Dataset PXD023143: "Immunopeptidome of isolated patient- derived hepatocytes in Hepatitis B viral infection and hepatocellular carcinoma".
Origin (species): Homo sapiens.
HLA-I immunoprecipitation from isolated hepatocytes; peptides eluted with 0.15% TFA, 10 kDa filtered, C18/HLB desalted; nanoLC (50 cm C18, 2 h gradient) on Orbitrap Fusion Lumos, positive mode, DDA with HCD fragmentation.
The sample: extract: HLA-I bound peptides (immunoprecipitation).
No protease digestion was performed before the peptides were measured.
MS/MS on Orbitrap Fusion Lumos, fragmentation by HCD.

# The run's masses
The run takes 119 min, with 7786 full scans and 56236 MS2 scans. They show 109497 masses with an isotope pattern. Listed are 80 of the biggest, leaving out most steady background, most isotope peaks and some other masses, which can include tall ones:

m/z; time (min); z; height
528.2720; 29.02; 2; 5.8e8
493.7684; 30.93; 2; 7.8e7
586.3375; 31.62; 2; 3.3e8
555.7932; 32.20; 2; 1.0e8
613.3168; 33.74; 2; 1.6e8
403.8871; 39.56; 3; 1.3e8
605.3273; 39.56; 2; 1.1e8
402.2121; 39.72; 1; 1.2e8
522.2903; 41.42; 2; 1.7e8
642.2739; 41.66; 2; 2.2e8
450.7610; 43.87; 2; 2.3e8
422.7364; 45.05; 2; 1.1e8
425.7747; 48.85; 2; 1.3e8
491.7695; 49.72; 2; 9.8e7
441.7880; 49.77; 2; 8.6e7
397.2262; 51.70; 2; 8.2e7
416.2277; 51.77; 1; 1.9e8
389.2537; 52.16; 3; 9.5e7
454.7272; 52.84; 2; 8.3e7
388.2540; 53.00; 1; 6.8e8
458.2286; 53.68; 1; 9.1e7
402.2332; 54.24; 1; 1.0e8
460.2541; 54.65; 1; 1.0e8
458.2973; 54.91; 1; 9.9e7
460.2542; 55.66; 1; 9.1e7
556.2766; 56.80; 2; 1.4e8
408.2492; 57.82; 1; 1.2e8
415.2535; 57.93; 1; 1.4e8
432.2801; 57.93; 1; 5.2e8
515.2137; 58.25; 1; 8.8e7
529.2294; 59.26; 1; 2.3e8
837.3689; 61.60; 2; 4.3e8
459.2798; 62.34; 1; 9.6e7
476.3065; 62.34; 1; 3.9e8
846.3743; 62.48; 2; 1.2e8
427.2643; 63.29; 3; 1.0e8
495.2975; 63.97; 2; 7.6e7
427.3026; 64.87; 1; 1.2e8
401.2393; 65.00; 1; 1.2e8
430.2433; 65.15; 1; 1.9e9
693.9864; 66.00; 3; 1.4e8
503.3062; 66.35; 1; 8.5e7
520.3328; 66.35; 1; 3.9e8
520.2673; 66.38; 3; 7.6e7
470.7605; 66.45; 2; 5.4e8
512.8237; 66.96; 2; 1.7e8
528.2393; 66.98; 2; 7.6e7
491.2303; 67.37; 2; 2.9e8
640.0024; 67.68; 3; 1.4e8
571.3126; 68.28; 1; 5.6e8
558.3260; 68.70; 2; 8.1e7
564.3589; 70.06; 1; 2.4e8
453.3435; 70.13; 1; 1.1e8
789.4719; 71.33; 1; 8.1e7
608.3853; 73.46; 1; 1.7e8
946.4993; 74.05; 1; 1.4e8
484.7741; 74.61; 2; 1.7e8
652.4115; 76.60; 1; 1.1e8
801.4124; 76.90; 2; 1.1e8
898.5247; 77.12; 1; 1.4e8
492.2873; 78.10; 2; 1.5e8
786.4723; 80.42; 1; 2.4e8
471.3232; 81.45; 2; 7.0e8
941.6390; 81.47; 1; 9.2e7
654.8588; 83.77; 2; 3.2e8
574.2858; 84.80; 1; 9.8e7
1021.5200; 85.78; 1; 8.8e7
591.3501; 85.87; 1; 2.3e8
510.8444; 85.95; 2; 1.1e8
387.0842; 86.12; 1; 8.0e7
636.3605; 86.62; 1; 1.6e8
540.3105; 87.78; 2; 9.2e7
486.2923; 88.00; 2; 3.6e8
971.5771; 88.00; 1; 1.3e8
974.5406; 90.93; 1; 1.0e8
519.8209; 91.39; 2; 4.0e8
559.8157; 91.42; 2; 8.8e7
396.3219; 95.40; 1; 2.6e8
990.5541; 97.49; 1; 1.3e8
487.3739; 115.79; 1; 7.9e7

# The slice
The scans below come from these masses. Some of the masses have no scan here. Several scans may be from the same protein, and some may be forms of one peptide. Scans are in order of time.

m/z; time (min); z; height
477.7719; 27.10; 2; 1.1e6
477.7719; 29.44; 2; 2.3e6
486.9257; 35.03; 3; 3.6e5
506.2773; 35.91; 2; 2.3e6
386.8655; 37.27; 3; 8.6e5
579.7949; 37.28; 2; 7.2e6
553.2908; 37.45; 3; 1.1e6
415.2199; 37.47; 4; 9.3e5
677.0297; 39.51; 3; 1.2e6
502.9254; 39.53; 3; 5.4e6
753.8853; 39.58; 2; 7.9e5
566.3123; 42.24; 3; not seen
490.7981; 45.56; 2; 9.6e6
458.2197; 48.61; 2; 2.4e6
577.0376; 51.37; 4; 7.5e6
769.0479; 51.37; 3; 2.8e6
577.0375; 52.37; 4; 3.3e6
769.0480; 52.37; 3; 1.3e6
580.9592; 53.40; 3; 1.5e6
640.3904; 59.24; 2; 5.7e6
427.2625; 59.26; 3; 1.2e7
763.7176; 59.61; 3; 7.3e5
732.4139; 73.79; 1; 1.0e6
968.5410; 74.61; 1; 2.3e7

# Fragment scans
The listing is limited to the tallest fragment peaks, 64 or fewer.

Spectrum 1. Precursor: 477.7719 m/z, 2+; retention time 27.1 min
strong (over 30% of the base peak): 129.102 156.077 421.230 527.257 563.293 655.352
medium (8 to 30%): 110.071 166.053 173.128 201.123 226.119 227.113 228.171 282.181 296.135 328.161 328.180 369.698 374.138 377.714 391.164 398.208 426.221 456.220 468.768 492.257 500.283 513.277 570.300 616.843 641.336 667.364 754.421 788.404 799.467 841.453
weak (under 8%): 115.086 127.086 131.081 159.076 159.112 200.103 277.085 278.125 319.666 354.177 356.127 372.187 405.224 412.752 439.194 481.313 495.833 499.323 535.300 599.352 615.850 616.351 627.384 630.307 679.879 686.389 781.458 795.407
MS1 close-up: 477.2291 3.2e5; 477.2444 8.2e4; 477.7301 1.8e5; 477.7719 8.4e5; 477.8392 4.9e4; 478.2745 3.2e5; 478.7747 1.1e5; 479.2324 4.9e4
Annotated peaks: 156.077 = y(1), 227.113 = y(2), 328.161 = y(3), 456.220 = y(4), 527.257 = y(5), 655.352 = y(6), 328.180 = y(6)++, 754.421 = y(7), 377.714 = y(7)++, 841.453 = y(8), 421.230 = y(8)++, 201.123 = b(2), 499.323 = b(5), 627.384 = b(6), 799.467 = b(8), 439.194 = y(4)-NH3, 319.666 = y(6)-NH3++, 282.181 = b(3)-H2O, 481.313 = b(5)-H2O, 781.458 = b(8)-H2O, 173.128 = a(2), 468.768 = p-H2O++, 200.103 = int AQ, 228.171 = int VK, 372.187 = int AQTA, 110.071 = immonium H
Top candidate: LSVKAQTAH (very strong, 99%)
Probably mixed in: SAHPVAPQM(+15.99), charge 2, m/z 477.23; its peaks: 159.076 = b(2), 166.053 = y(1), 296.135 = b(3), 391.164 = y(3), 492.257 = b(5), 563.293 = b(6), 788.404 = b(8)

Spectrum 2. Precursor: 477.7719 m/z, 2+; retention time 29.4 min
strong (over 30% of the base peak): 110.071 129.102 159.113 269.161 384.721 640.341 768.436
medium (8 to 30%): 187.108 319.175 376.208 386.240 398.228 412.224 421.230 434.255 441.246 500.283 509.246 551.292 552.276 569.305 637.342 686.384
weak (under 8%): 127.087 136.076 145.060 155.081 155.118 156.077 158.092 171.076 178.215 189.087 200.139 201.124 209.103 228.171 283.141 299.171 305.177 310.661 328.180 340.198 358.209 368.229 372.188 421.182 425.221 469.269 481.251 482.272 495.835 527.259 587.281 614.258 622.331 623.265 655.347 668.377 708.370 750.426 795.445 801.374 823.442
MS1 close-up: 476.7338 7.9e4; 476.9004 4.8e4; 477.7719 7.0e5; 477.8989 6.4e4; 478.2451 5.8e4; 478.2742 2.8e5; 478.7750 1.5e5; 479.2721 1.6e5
Annotated peaks: 269.161 = y(2), 340.198 = y(3), 441.246 = y(4), 569.305 = y(5), 640.341 = y(6), 768.436 = y(7), 384.721 = y(7)++, 434.255 = y(8)++, 187.108 = b(2), 386.240 = b(4), 686.384 = b(7), 823.442 = b(8), 412.224 = b(8)++, 551.292 = y(5)-H2O, 552.276 = y(5)-NH3, 622.331 = y(6)-H2O, 750.426 = y(7)-H2O, 376.208 = y(7)-NH3++, 368.229 = b(4)-H2O, 299.171 = b(6)-H2O++, 668.377 = b(7)-H2O, 159.113 = a(2), 795.445 = a(8), 200.139 = int KA, 209.103 = int AH, 228.171 = int VK, 372.188 = int AQTA, 110.071 = immonium H
Top candidate: SVKAQTAHI (very strong, 99%)

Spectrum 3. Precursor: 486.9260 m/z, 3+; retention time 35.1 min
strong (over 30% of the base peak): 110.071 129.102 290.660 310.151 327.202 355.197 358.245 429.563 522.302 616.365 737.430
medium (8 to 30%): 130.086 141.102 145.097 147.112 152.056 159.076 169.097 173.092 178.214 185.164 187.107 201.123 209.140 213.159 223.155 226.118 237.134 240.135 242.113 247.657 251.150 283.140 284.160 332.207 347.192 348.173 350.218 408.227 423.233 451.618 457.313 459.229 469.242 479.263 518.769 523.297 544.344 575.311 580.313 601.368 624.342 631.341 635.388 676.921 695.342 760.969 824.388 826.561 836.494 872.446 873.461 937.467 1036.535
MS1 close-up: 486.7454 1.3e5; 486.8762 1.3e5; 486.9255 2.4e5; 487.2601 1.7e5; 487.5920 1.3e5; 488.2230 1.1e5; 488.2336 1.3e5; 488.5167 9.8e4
Annotated peaks: 147.112 = y(1), 523.297 = y(4), 580.313 = y(5), 290.660 = y(5)++, 695.342 = y(6), 348.173 = y(6)++, 824.388 = y(7), 937.467 = y(8), 469.242 = y(8)++, 1036.535 = y(9), 518.769 = y(9)++, 575.311 = y(10)++, 429.563 = y(11)+++, 173.092 = b(2), 310.151 = b(3), 423.233 = b(4), 522.302 = b(5), 635.388 = b(6), 129.102 = y(1)-H2O, 130.086 = y(1)-NH3, 358.245 = y(3)-CH4SO, 631.341 = y(6)-CH4SO, 873.461 = y(8)-CH4SO, 145.097 = a(2), 350.218 = int HIV, 110.071 = immonium H
Top candidate: TAHIVLEDGTKM(+15.99)K (very strong, 99%)

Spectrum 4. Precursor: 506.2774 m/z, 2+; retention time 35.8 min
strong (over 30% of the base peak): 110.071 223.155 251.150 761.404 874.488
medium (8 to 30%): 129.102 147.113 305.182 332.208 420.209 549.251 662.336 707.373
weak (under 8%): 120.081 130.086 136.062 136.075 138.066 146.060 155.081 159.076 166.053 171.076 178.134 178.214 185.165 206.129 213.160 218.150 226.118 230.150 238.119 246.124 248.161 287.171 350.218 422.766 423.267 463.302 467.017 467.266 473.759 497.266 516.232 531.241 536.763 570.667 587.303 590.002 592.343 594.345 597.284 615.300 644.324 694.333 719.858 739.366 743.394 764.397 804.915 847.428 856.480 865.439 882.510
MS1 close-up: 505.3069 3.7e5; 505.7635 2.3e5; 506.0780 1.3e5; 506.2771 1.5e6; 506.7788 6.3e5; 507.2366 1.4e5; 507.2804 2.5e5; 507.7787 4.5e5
Annotated peaks: 147.113 = y(1), 248.161 = y(2), 305.182 = y(3), 420.209 = y(4), 549.251 = y(5), 662.336 = y(6), 761.404 = y(7), 874.488 = y(8), 251.150 = b(2), 350.218 = b(3), 463.302 = b(4), 592.343 = b(5), 707.373 = b(6), 764.397 = b(7), 865.439 = b(8), 129.102 = y(1)-H2O, 130.086 = y(1)-NH3, 230.150 = y(2)-H2O, 287.171 = y(3)-H2O, 531.241 = y(5)-H2O, 644.324 = y(6)-H2O, 743.394 = y(7)-H2O, 856.480 = y(8)-H2O, 332.208 = b(3)-H2O, 847.428 = b(8)-H2O, 223.155 = a(2), 159.076 = int GT, 185.165 = int IV-CO, 213.160 = int IV, 110.071 = immonium H
Top candidate: HIVLEDGTK (very strong, 99%)

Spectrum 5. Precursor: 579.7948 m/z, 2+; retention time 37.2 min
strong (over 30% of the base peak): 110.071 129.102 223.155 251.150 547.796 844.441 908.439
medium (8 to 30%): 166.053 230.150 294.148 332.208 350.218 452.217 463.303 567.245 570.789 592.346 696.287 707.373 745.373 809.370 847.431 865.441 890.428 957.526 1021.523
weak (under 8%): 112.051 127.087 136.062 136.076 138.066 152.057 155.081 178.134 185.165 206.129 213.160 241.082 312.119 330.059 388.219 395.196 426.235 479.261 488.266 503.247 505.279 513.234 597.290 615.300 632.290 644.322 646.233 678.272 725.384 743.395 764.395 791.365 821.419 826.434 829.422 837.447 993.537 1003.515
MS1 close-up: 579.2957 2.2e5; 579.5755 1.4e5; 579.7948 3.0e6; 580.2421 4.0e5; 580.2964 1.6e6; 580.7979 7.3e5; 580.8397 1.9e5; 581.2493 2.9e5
Relative to scan 4, this peptide measures about 147.03 Da heavier. Recurring here: scan 4's b(2), b(3), b(4), b(5), b(6), b(7) and b(8). Shifted by that mass: scan 4's y(1) to 294.148 (y(2) here), y(2) to 395.196 (y(3) here), y(3) to 452.217 (y(4) here), y(4) to 567.245 (y(5) here), y(5) to 696.287 (y(6) here).
Annotated peaks: 166.053 = y(1), 294.148 = y(2), 395.196 = y(3), 452.217 = y(4), 567.245 = y(5), 696.287 = y(6), 809.370 = y(7), 908.439 = y(8), 1021.523 = y(9), 251.150 = b(2), 350.218 = b(3), 463.303 = b(4), 592.346 = b(5), 707.373 = b(6), 764.395 = b(7), 865.441 = b(8), 993.537 = b(9), 230.150 = y(2)-CH4SO, 388.219 = y(4)-CH4SO, 503.247 = y(5)-CH4SO, 632.290 = y(6)-CH4SO, 678.272 = y(6)-H2O, 745.373 = y(7)-CH4SO, 791.365 = y(7)-H2O, 844.441 = y(8)-CH4SO, 890.428 = y(8)-H2O, 957.526 = y(9)-CH4SO, 1003.515 = y(9)-H2O, 332.208 = b(3)-H2O, 847.431 = b(8)-H2O, 488.266 = b(9)-H2O++, 223.155 = a(2), 837.447 = a(8), 547.796 = p-CH4SO++, 570.789 = p-H2O++, 185.165 = int IV-CO, 213.160 = int IV, 110.071 = immonium H
Top candidate: HIVLEDGTKM(+15.99) (very strong, 99%)

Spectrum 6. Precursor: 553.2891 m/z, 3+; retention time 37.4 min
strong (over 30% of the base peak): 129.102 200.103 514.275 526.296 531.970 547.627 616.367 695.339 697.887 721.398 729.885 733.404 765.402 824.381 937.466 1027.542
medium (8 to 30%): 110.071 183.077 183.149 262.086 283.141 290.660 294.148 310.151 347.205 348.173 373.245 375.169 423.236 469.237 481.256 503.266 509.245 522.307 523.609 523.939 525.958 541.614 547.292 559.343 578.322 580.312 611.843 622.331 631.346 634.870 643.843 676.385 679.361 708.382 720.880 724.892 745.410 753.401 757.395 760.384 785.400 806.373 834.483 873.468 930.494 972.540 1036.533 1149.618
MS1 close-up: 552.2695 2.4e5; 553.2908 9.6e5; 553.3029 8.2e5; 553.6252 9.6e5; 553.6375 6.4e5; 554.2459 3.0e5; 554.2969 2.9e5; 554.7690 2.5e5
Relative to scan 3, this peptide measures about 199.09 Da heavier. The peaks in common include that scan's y(5), y(5)++, y(6), y(6)++, y(7), y(8), y(8)++ and y(9). Shifted by that mass: scan 3's b(3) to 509.245 (b(5) here), b(4) to 622.331 (b(6) here), b(5) to 721.398 (b(7) here), b(6) to 834.483 (b(8) here).
Annotated peaks: 294.148 = y(2), 580.312 = y(5), 290.660 = y(5)++, 695.339 = y(6), 348.173 = y(6)++, 824.381 = y(7), 937.466 = y(8), 469.237 = y(8)++, 1036.533 = y(9), 1149.618 = y(10), 643.843 = y(11)++, 679.361 = y(12)++, 729.885 = y(13)++, 200.103 = b(2), 509.245 = b(5), 622.331 = b(6), 721.398 = b(7), 834.483 = b(8), 129.102 = y(1)-H2O, 631.346 = y(6)-CH4SO, 760.384 = y(7)-CH4SO, 806.373 = y(7)-H2O, 873.468 = y(8)-CH4SO, 972.540 = y(9)-CH4SO, 611.843 = y(11)-CH4SO++, 697.887 = y(13)-CH4SO++, 720.880 = y(13)-H2O++, 785.400 = y(14)-NH3++, 183.077 = b(2)-NH3, 283.141 = b(3)-H2O, 547.292 = p-H2O+++, 310.151 = int TAH, 423.236 = int TAHI, 110.071 = immonium H
Top candidate: AQTAHIVLEDGTKM(+15.99)K (very strong, 99%)

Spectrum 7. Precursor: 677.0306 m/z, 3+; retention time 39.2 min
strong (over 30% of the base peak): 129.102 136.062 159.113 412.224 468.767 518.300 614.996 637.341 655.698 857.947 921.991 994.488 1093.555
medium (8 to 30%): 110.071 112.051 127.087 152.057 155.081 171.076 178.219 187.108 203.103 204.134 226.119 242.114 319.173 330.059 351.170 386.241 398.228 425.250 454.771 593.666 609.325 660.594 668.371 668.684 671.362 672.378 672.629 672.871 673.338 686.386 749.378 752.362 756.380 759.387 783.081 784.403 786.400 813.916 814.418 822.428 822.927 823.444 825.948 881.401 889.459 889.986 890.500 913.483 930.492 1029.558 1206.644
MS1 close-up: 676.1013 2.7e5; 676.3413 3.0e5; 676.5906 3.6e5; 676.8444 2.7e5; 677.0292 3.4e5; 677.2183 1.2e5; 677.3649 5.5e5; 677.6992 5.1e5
Against scan 2, this peptide measures about 1074.54 Da heavier. Recurring here: scan 2's b(2), b(4), b(7), b(8) and b(8)++. Moved by the same mass, divided by the ion's charge: scan 2's y(7)++ to 921.991 (y(17)++ here).
Annotated peaks: 204.134 = y(2), 351.170 = y(3), 637.341 = y(6), 319.173 = y(6)++, 752.362 = y(7), 881.401 = y(8), 994.488 = y(9), 1093.555 = y(10), 1206.644 = y(11), 822.428 = y(15)++, 857.947 = y(16)++, 921.991 = y(17)++, 614.996 = y(17)+++, 187.108 = b(2), 386.241 = b(4), 686.386 = b(7), 823.444 = b(8), 412.224 = b(8)++, 468.767 = b(9)++, 518.300 = b(10)++, 913.483 = b(17)++, 930.492 = y(9)-CH4SO, 1029.558 = y(10)-CH4SO, 813.916 = y(15)-NH3++, 825.948 = y(16)-CH4SO++, 668.371 = b(7)-H2O, 159.113 = a(2), 655.698 = p-CH4SO+++, 671.362 = p-NH3+++, 110.071 = immonium H, 814.418 = y(15)-NH3++ 13C, 822.927 = y(15)++ 13C
Top candidate: SVKAQTAHIVLEDGTKM(+15.99)KG (very strong, 99%)

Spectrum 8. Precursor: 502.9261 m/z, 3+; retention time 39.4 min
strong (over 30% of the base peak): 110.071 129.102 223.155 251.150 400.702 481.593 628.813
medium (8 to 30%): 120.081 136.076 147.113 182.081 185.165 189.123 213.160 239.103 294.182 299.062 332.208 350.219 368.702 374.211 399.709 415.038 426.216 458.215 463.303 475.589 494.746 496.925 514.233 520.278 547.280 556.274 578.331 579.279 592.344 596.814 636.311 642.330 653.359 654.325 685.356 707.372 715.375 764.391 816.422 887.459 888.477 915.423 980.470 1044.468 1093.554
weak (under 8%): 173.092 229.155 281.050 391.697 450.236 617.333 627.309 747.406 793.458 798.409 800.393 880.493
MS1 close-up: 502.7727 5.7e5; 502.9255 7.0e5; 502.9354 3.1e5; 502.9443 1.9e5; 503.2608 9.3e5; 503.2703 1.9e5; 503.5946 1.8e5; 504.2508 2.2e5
Compared with scan 5, this peptide measures about 348.18 Da heavier. Shared peaks include that scan's b(2), b(3), b(4), b(5), b(6) and b(7). Shifted by that mass: that scan's y(1) to 514.233 (y(4) here), y(2) to 642.330 (y(5) here), y(4) to 800.393 (y(7) here), y(5) to 915.423 (y(8) here), y(6) to 1044.468 (y(9) here).
Annotated peaks: 182.081 = y(1), 239.103 = y(2), 514.233 = y(4), 642.330 = y(5), 800.393 = y(7), 400.702 = y(7)++, 915.423 = y(8), 458.215 = y(8)++, 1044.468 = y(9), 579.279 = y(10)++, 628.813 = y(11)++, 685.356 = y(12)++, 251.150 = b(2), 350.219 = b(3), 463.303 = b(4), 592.344 = b(5), 707.372 = b(6), 764.391 = b(7), 450.236 = y(4)-CH4SO, 578.331 = y(5)-CH4SO, 368.702 = y(7)-CH4SO++, 391.697 = y(7)-H2O++, 426.216 = y(8)-CH4SO++, 980.470 = y(9)-CH4SO, 1093.554 = y(10)-CH4SO, 547.280 = y(10)-CH4SO++, 596.814 = y(11)-CH4SO++, 653.359 = y(12)-CH4SO++, 332.208 = b(3)-H2O, 223.155 = a(2), 481.593 = p-CH4SO+++, 496.925 = p-H2O+++, 185.165 = int IV-CO, 213.160 = int IV, 110.071 = immonium H, 136.076 = immonium Y
Top candidate: HIVLEDGTKM(+15.99)KGY (very strong, 99%)

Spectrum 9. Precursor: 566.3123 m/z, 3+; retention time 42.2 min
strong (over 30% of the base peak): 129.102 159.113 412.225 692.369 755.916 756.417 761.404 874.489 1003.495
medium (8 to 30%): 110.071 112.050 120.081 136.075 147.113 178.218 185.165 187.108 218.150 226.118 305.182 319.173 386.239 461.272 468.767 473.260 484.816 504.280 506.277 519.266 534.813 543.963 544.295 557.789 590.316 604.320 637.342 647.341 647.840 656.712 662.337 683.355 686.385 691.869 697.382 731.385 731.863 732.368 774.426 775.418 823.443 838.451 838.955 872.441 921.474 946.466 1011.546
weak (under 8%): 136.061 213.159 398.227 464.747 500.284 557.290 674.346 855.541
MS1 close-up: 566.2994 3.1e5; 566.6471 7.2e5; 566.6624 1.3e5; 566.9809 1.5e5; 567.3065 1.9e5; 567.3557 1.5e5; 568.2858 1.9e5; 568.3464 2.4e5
Compared with scan 4, the neutral mass is about 685.37 Da heavier. Shared peaks include that scan's y(1), y(3), y(6), y(7) and y(8).
Annotated peaks: 147.113 = y(1), 305.182 = y(3), 662.337 = y(6), 761.404 = y(7), 874.489 = y(8), 1011.546 = y(9), 506.277 = y(9)++, 691.869 = y(13)++, 755.916 = y(14)++, 504.280 = y(14)+++, 187.108 = b(2), 386.239 = b(4), 686.385 = b(7), 823.443 = b(8), 412.225 = b(8)++, 468.767 = b(9)++, 129.102 = y(1)-H2O, 647.341 = y(12)-H2O++, 647.840 = y(12)-NH3++, 683.355 = y(13)-NH3++, 159.113 = a(2), 185.165 = int IV-CO, 213.159 = int IV, 110.071 = immonium H, 692.369 = y(13)++ 13C, 756.417 = y(14)++ 13C
Top candidate: SVKAQTAHIVLEDGTK (very strong, 99%)

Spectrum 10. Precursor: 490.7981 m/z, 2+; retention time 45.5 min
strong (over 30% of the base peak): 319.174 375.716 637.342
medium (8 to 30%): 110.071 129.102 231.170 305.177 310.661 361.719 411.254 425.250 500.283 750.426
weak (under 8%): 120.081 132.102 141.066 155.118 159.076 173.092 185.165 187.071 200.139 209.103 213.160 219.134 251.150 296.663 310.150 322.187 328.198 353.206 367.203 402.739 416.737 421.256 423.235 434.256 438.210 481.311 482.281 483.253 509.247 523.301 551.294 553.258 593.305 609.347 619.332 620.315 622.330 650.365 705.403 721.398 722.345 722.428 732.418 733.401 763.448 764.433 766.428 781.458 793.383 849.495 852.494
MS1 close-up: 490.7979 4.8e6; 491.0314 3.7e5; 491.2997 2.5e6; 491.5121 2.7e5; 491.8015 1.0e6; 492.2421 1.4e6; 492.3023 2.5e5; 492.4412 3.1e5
Annotated peaks: 132.102 = y(1), 231.170 = y(2), 481.311 = y(4), 781.458 = y(7), 852.494 = y(8), 200.139 = b(2), 328.198 = b(3), 500.283 = b(5), 637.342 = b(6), 319.174 = b(6)++, 750.426 = b(7), 375.716 = b(7)++, 849.495 = b(8), 425.250 = b(8)++, 213.160 = y(2)-H2O, 763.448 = y(7)-H2O, 764.433 = y(7)-NH3, 483.253 = b(5)-NH3, 619.332 = b(6)-H2O, 620.315 = b(6)-NH3, 310.661 = b(6)-NH3++, 732.418 = b(7)-H2O, 733.401 = b(7)-NH3, 367.203 = b(7)-NH3++, 416.737 = b(8)-NH3++, 609.347 = a(6), 722.428 = a(7), 482.281 = p-NH3++, 173.092 = int TA, 209.103 = int AH, 251.150 = int HI, 310.150 = int TAH, 322.187 = int AHI, 421.256 = int AHIV, 423.235 = int TAHI, 438.210 = int QTAH, 110.071 = immonium H
Top candidate: KAQTAHIVL (very strong, 99%)

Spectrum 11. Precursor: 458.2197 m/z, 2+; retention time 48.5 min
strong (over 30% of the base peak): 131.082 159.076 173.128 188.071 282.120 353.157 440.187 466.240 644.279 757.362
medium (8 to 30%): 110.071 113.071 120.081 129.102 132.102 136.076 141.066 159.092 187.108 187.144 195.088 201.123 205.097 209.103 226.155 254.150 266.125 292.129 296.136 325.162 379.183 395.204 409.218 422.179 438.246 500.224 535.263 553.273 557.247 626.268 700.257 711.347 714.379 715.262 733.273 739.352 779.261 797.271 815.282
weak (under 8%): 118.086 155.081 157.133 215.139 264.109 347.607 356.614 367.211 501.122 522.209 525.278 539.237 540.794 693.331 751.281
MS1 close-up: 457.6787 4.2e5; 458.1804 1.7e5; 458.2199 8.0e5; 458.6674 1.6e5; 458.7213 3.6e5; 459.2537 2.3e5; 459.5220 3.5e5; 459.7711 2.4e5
Annotated peaks: 205.097 = y(1), 292.129 = y(2), 500.224 = y(4), 557.247 = y(5), 644.279 = y(6), 757.362 = y(7), 379.183 = y(7)++, 159.076 = b(2), 553.273 = b(6), 711.347 = b(8), 539.237 = y(5)-H2O, 626.268 = y(6)-H2O, 739.352 = y(7)-H2O, 141.066 = b(2)-H2O, 254.150 = b(3)-H2O, 535.263 = b(6)-H2O, 693.331 = b(8)-H2O, 131.082 = a(2), 525.278 = a(6), 173.128 = int LS-CO, 187.144 = int TL-CO, 195.088 = int GH, 201.123 = int LS, 209.103 = int HA, 215.139 = int TL, 264.109 = int SGH-H2O, 266.125 = int GHA, 282.120 = int SGH, 296.136 = int HAS, 353.157 = int SGHA, 395.204 = int LSGH, 110.071 = immonium H, 159.092 = immonium W
Top candidate: GTLSGHASW (very strong, 99%)

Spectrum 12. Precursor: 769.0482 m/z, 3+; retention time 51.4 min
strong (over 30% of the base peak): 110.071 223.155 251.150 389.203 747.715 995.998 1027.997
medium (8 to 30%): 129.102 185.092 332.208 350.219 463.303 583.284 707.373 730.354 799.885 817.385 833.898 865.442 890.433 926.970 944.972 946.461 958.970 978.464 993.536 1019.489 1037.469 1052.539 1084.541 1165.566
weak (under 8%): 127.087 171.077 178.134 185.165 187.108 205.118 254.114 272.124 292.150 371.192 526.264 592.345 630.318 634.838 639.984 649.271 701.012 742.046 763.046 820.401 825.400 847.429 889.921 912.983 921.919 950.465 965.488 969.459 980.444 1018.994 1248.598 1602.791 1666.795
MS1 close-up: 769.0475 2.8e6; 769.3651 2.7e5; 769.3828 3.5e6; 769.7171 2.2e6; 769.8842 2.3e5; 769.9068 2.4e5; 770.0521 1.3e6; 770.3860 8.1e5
Compared with scan 8, the neutral mass is about 798.37 Da heavier. The peaks in common include scan 8's b(2), b(3), b(4), b(5) and b(6). Shifted by that mass, divided by the ion's charge: that scan's y(1) to 980.444 (y(9) here), y(2) to 1037.469 (y(10) here), y(7)++ to 799.885 (y(15)++ here), y(10)++ to 978.464 (y(18)++ here), y(11)++ to 1027.997 (y(19)++ here).
Annotated peaks: 205.118 = y(2), 292.150 = y(3), 389.203 = y(4), 526.264 = y(5), 583.284 = y(6), 730.354 = y(7), 817.385 = y(8), 980.444 = y(9), 1037.469 = y(10), 1165.566 = y(11), 799.885 = y(15)++, 921.919 = y(17)++, 978.464 = y(18)++, 1027.997 = y(19)++, 1084.541 = y(20)++, 251.150 = b(2), 350.219 = b(3), 463.303 = b(4), 592.345 = b(5), 707.373 = b(6), 865.442 = b(8), 993.536 = b(9), 634.838 = b(11)++, 890.433 = b(16)++, 958.970 = b(17)++, 187.108 = y(2)-H2O, 371.192 = y(4)-H2O, 1248.598 = y(12)-CH4SO, 889.921 = y(17)-CH4SO++, 946.461 = y(18)-CH4SO++, 969.459 = y(18)-H2O++, 995.998 = y(19)-CH4SO++, 1018.994 = y(19)-H2O++, 1019.489 = y(19)-NH3++, 1052.539 = y(20)-CH4SO++, 332.208 = b(3)-H2O, 847.429 = b(8)-H2O, 950.465 = b(17)-NH3++, 223.155 = a(2), 747.715 = p-CH4SO+++, 763.046 = p-H2O+++, 185.092 = int PS, 254.114 = int PSS-H2O, 272.124 = int PSS, 110.071 = immonium H
Top candidate: HIVLEDGTKM(+15.99)KGYSFGHPSSV (very strong, 99%)

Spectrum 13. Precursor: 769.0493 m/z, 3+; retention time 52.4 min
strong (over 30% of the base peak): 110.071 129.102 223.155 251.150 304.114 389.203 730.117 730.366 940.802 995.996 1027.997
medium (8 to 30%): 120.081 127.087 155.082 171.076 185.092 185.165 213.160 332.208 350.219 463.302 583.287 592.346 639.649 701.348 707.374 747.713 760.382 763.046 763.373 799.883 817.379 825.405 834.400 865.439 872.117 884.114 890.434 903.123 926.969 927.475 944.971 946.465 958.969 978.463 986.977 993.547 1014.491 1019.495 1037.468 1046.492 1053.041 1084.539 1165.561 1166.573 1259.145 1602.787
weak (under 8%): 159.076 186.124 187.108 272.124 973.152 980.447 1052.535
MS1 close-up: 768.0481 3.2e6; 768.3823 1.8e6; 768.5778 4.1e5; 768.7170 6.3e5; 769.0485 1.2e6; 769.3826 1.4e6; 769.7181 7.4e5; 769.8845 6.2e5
Same precursor as scan 12. The peaks in common include that scan's y(8), y(9), y(10), y(11), y(15)++, y(18)++, y(19)++ and y(20)++.
Annotated peaks: 389.203 = y(4), 583.287 = y(6), 817.379 = y(8), 980.447 = y(9), 1037.468 = y(10), 1165.561 = y(11), 799.883 = y(15)++, 978.463 = y(18)++, 1027.997 = y(19)++, 1084.539 = y(20)++, 251.150 = b(2), 350.219 = b(3), 463.302 = b(4), 592.346 = b(5), 707.374 = b(6), 865.439 = b(8), 890.434 = b(16)++, 958.969 = b(17)++, 187.108 = y(2)-H2O, 946.465 = y(18)-CH4SO++, 995.996 = y(19)-CH4SO++, 1052.535 = y(20)-CH4SO++, 332.208 = b(3)-H2O, 223.155 = a(2), 747.713 = p-CH4SO+++, 763.046 = p-H2O+++, 763.373 = p-NH3+++, 159.076 = int GT, 185.092 = int PS, 185.165 = int IV-CO, 186.124 = int KG, 213.160 = int IV, 272.124 = int PSS, 110.071 = immonium H, 120.081 = immonium F, 1053.041 = y(20)-CH4SO++ 13C, 1166.573 = y(11) 13C
Top candidate: HIVLEDGTKM(+15.99)KGYSFGHPSSV (very strong, 99%)

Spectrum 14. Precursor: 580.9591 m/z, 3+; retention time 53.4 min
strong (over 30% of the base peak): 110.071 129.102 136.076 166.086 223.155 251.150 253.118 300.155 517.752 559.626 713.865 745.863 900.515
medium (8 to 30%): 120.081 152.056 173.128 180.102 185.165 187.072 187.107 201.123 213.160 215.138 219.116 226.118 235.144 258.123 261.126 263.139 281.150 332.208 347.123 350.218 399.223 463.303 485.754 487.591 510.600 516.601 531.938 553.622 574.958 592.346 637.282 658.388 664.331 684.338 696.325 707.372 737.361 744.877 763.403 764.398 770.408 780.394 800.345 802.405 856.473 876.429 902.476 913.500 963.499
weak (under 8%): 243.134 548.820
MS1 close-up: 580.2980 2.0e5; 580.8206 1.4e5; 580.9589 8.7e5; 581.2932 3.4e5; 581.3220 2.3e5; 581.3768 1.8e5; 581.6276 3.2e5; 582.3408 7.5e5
Relative to scan 8, this peptide measures about 234.10 Da heavier. Recurring here: that scan's b(2), b(3), b(4), b(5), b(6) and b(7). Moved by the same mass, divided by the ion's charge: that scan's y(5) to 876.429 (y(7) here), y(7)++ to 517.752 (y(9)++ here), y(10)++ to 696.325 (y(12)++ here), y(11)++ to 745.863 (y(13)++ here), y(12)++ to 802.405 (y(14)++ here).
Annotated peaks: 166.086 = y(1), 253.118 = y(2), 876.429 = y(7), 517.752 = y(9)++, 696.325 = y(12)++, 745.863 = y(13)++, 802.405 = y(14)++, 251.150 = b(2), 350.218 = b(3), 463.303 = b(4), 592.346 = b(5), 707.372 = b(6), 764.398 = b(7), 744.877 = b(13)++, 684.338 = y(6)-CH4SO, 485.754 = y(9)-CH4SO++, 664.331 = y(12)-CH4SO++, 713.865 = y(13)-CH4SO++, 770.408 = y(14)-CH4SO++, 332.208 = b(3)-H2O, 223.155 = a(2), 559.626 = p-CH4SO+++, 574.958 = p-H2O+++, 185.165 = int IV-CO, 213.160 = int IV, 215.138 = int LE-CO, 243.134 = int LE, 110.071 = immonium H, 120.081 = immonium F, 136.076 = immonium Y
Top candidate: HIVLEDGTKM(+15.99)KGYSF (very strong, 99%)

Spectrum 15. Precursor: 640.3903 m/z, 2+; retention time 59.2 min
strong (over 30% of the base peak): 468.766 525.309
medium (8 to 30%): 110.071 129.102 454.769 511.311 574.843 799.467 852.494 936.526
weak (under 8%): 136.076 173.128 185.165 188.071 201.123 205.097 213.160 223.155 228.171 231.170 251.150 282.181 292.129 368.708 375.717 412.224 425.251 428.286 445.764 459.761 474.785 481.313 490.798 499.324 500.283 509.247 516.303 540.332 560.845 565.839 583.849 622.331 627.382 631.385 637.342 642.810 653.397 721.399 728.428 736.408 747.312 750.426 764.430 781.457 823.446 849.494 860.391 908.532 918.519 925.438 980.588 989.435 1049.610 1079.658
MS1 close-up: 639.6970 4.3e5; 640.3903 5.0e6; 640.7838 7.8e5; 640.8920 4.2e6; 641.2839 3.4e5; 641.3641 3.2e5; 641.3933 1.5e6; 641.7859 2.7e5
Compared with scan 10, the neutral mass is about 299.18 Da heavier. Recurring here: scan 10's y(2), y(4), y(7) and y(8). Moved by the same mass, divided by the ion's charge: that scan's b(2) to 499.324 (b(5) here), b(3) to 627.382 (b(6) here), b(5) to 799.467 (b(8) here), b(6) to 936.526 (b(9) here), b(6)++ to 468.766 (b(9)++ here).
Annotated peaks: 231.170 = y(2), 481.313 = y(4), 653.397 = y(6), 781.457 = y(7), 852.494 = y(8), 980.588 = y(9), 490.798 = y(9)++, 1079.658 = y(10), 540.332 = y(10)++, 583.849 = y(11)++, 201.123 = b(2), 428.286 = b(4), 499.324 = b(5), 627.382 = b(6), 728.428 = b(7), 799.467 = b(8), 936.526 = b(9), 468.766 = b(9)++, 1049.610 = b(10), 525.309 = b(10)++, 574.843 = b(11)++, 213.160 = y(2)-H2O, 764.430 = y(7)-NH3, 282.181 = b(3)-H2O, 918.519 = b(9)-H2O, 459.761 = b(9)-H2O++, 516.303 = b(10)-H2O++, 565.839 = b(11)-H2O++, 173.128 = a(2), 908.532 = a(9), 631.385 = p-H2O++, 223.155 = int HI-CO, 228.171 = int VK, 251.150 = int HI, 110.071 = immonium H
Top candidate: LSVKAQTAHIVL (very strong, 99%)

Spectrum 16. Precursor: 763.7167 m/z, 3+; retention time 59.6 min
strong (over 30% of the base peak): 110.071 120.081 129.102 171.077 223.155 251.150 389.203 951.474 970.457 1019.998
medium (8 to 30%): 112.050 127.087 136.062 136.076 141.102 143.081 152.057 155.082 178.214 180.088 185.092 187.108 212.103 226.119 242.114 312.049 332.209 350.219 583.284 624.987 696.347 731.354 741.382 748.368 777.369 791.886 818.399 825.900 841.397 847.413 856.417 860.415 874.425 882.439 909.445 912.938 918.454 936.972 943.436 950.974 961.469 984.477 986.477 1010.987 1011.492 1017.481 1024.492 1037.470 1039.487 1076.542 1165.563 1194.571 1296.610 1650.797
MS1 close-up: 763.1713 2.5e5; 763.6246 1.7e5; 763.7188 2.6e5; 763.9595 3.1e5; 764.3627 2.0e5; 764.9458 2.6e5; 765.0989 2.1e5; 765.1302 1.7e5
Relative to scan 12, the neutral mass is about 15.99 Da lighter. Shared peaks include scan 12's b(2), b(3), y(4), y(6), y(10) and y(11). Moved by the same mass, divided by the ion's charge: scan 12's b(16)++ to 882.439, b(17)++ to 950.974, y(15)++ to 791.886, y(18)++ to 970.457, y(19)++ to 1019.998.
Annotated peaks: 389.203 = y(4), 583.284 = y(6), 1037.470 = y(10), 1165.563 = y(11), 1296.610 = y(12), 791.886 = y(15)++, 970.457 = y(18)++, 1019.998 = y(19)++, 1076.542 = y(20)++, 251.150 = b(2), 350.219 = b(3), 882.439 = b(16)++, 950.974 = b(17)++, 187.108 = y(2)-H2O, 1010.987 = y(19)-H2O++, 1011.492 = y(19)-NH3++, 332.209 = b(3)-H2O, 223.155 = a(2), 185.092 = int PS, 110.071 = immonium H, 120.081 = immonium F, 136.076 = immonium Y, 951.474 = b(17)++ 13C
Top candidate: HIVLEDGTKMKGYSFGHPSSV (very strong, 99%)

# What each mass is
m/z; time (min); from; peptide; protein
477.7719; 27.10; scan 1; LSVKAQTAH; CPS1
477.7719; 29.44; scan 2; SVKAQTAHI; CPS1
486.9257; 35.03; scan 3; TAHIVLEDGTKM(+15.99)K; CPS1
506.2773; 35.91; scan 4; HIVLEDGTK; CPS1
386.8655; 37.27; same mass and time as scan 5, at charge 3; HIVLEDGTKM(+15.99); CPS1
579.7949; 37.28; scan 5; HIVLEDGTKM(+15.99); CPS1
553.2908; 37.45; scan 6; AQTAHIVLEDGTKM(+15.99)K; CPS1
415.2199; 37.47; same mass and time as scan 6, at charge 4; AQTAHIVLEDGTKM(+15.99)K; CPS1
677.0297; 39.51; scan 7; SVKAQTAHIVLEDGTKM(+15.99)KG; CPS1
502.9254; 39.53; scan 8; HIVLEDGTKM(+15.99)KGY; CPS1
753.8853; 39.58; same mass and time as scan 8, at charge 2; HIVLEDGTKM(+15.99)KGY; CPS1
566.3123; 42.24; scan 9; SVKAQTAHIVLEDGTK; CPS1
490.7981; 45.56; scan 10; KAQTAHIVL; CPS1
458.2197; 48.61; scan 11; GTLSGHASW; SKIC8
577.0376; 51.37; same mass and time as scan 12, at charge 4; HIVLEDGTKM(+15.99)KGYSFGHPSSV; CPS1
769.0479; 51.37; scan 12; HIVLEDGTKM(+15.99)KGYSFGHPSSV; CPS1
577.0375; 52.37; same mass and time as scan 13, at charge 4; HIVLEDGTKM(+15.99)KGYSFGHPSSV; CPS1
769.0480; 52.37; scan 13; HIVLEDGTKM(+15.99)KGYSFGHPSSV; CPS1
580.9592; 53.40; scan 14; HIVLEDGTKM(+15.99)KGYSF; CPS1
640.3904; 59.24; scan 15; LSVKAQTAHIVL; CPS1
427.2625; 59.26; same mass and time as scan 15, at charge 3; LSVKAQTAHIVL; CPS1
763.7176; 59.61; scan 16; HIVLEDGTKMKGYSFGHPSSV; CPS1
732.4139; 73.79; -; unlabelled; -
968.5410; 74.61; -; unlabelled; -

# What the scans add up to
- Scans 1, 2, 3, 4, 5, 6, 7, 8, 9, 10, 12, 13, 14, 15 and 16: 13 peptides of Carbamoyl-phosphate synthase [ammonia], mitochondrial (CPS1, P31327). These scans cover residues 39-67 of its 1500 residues.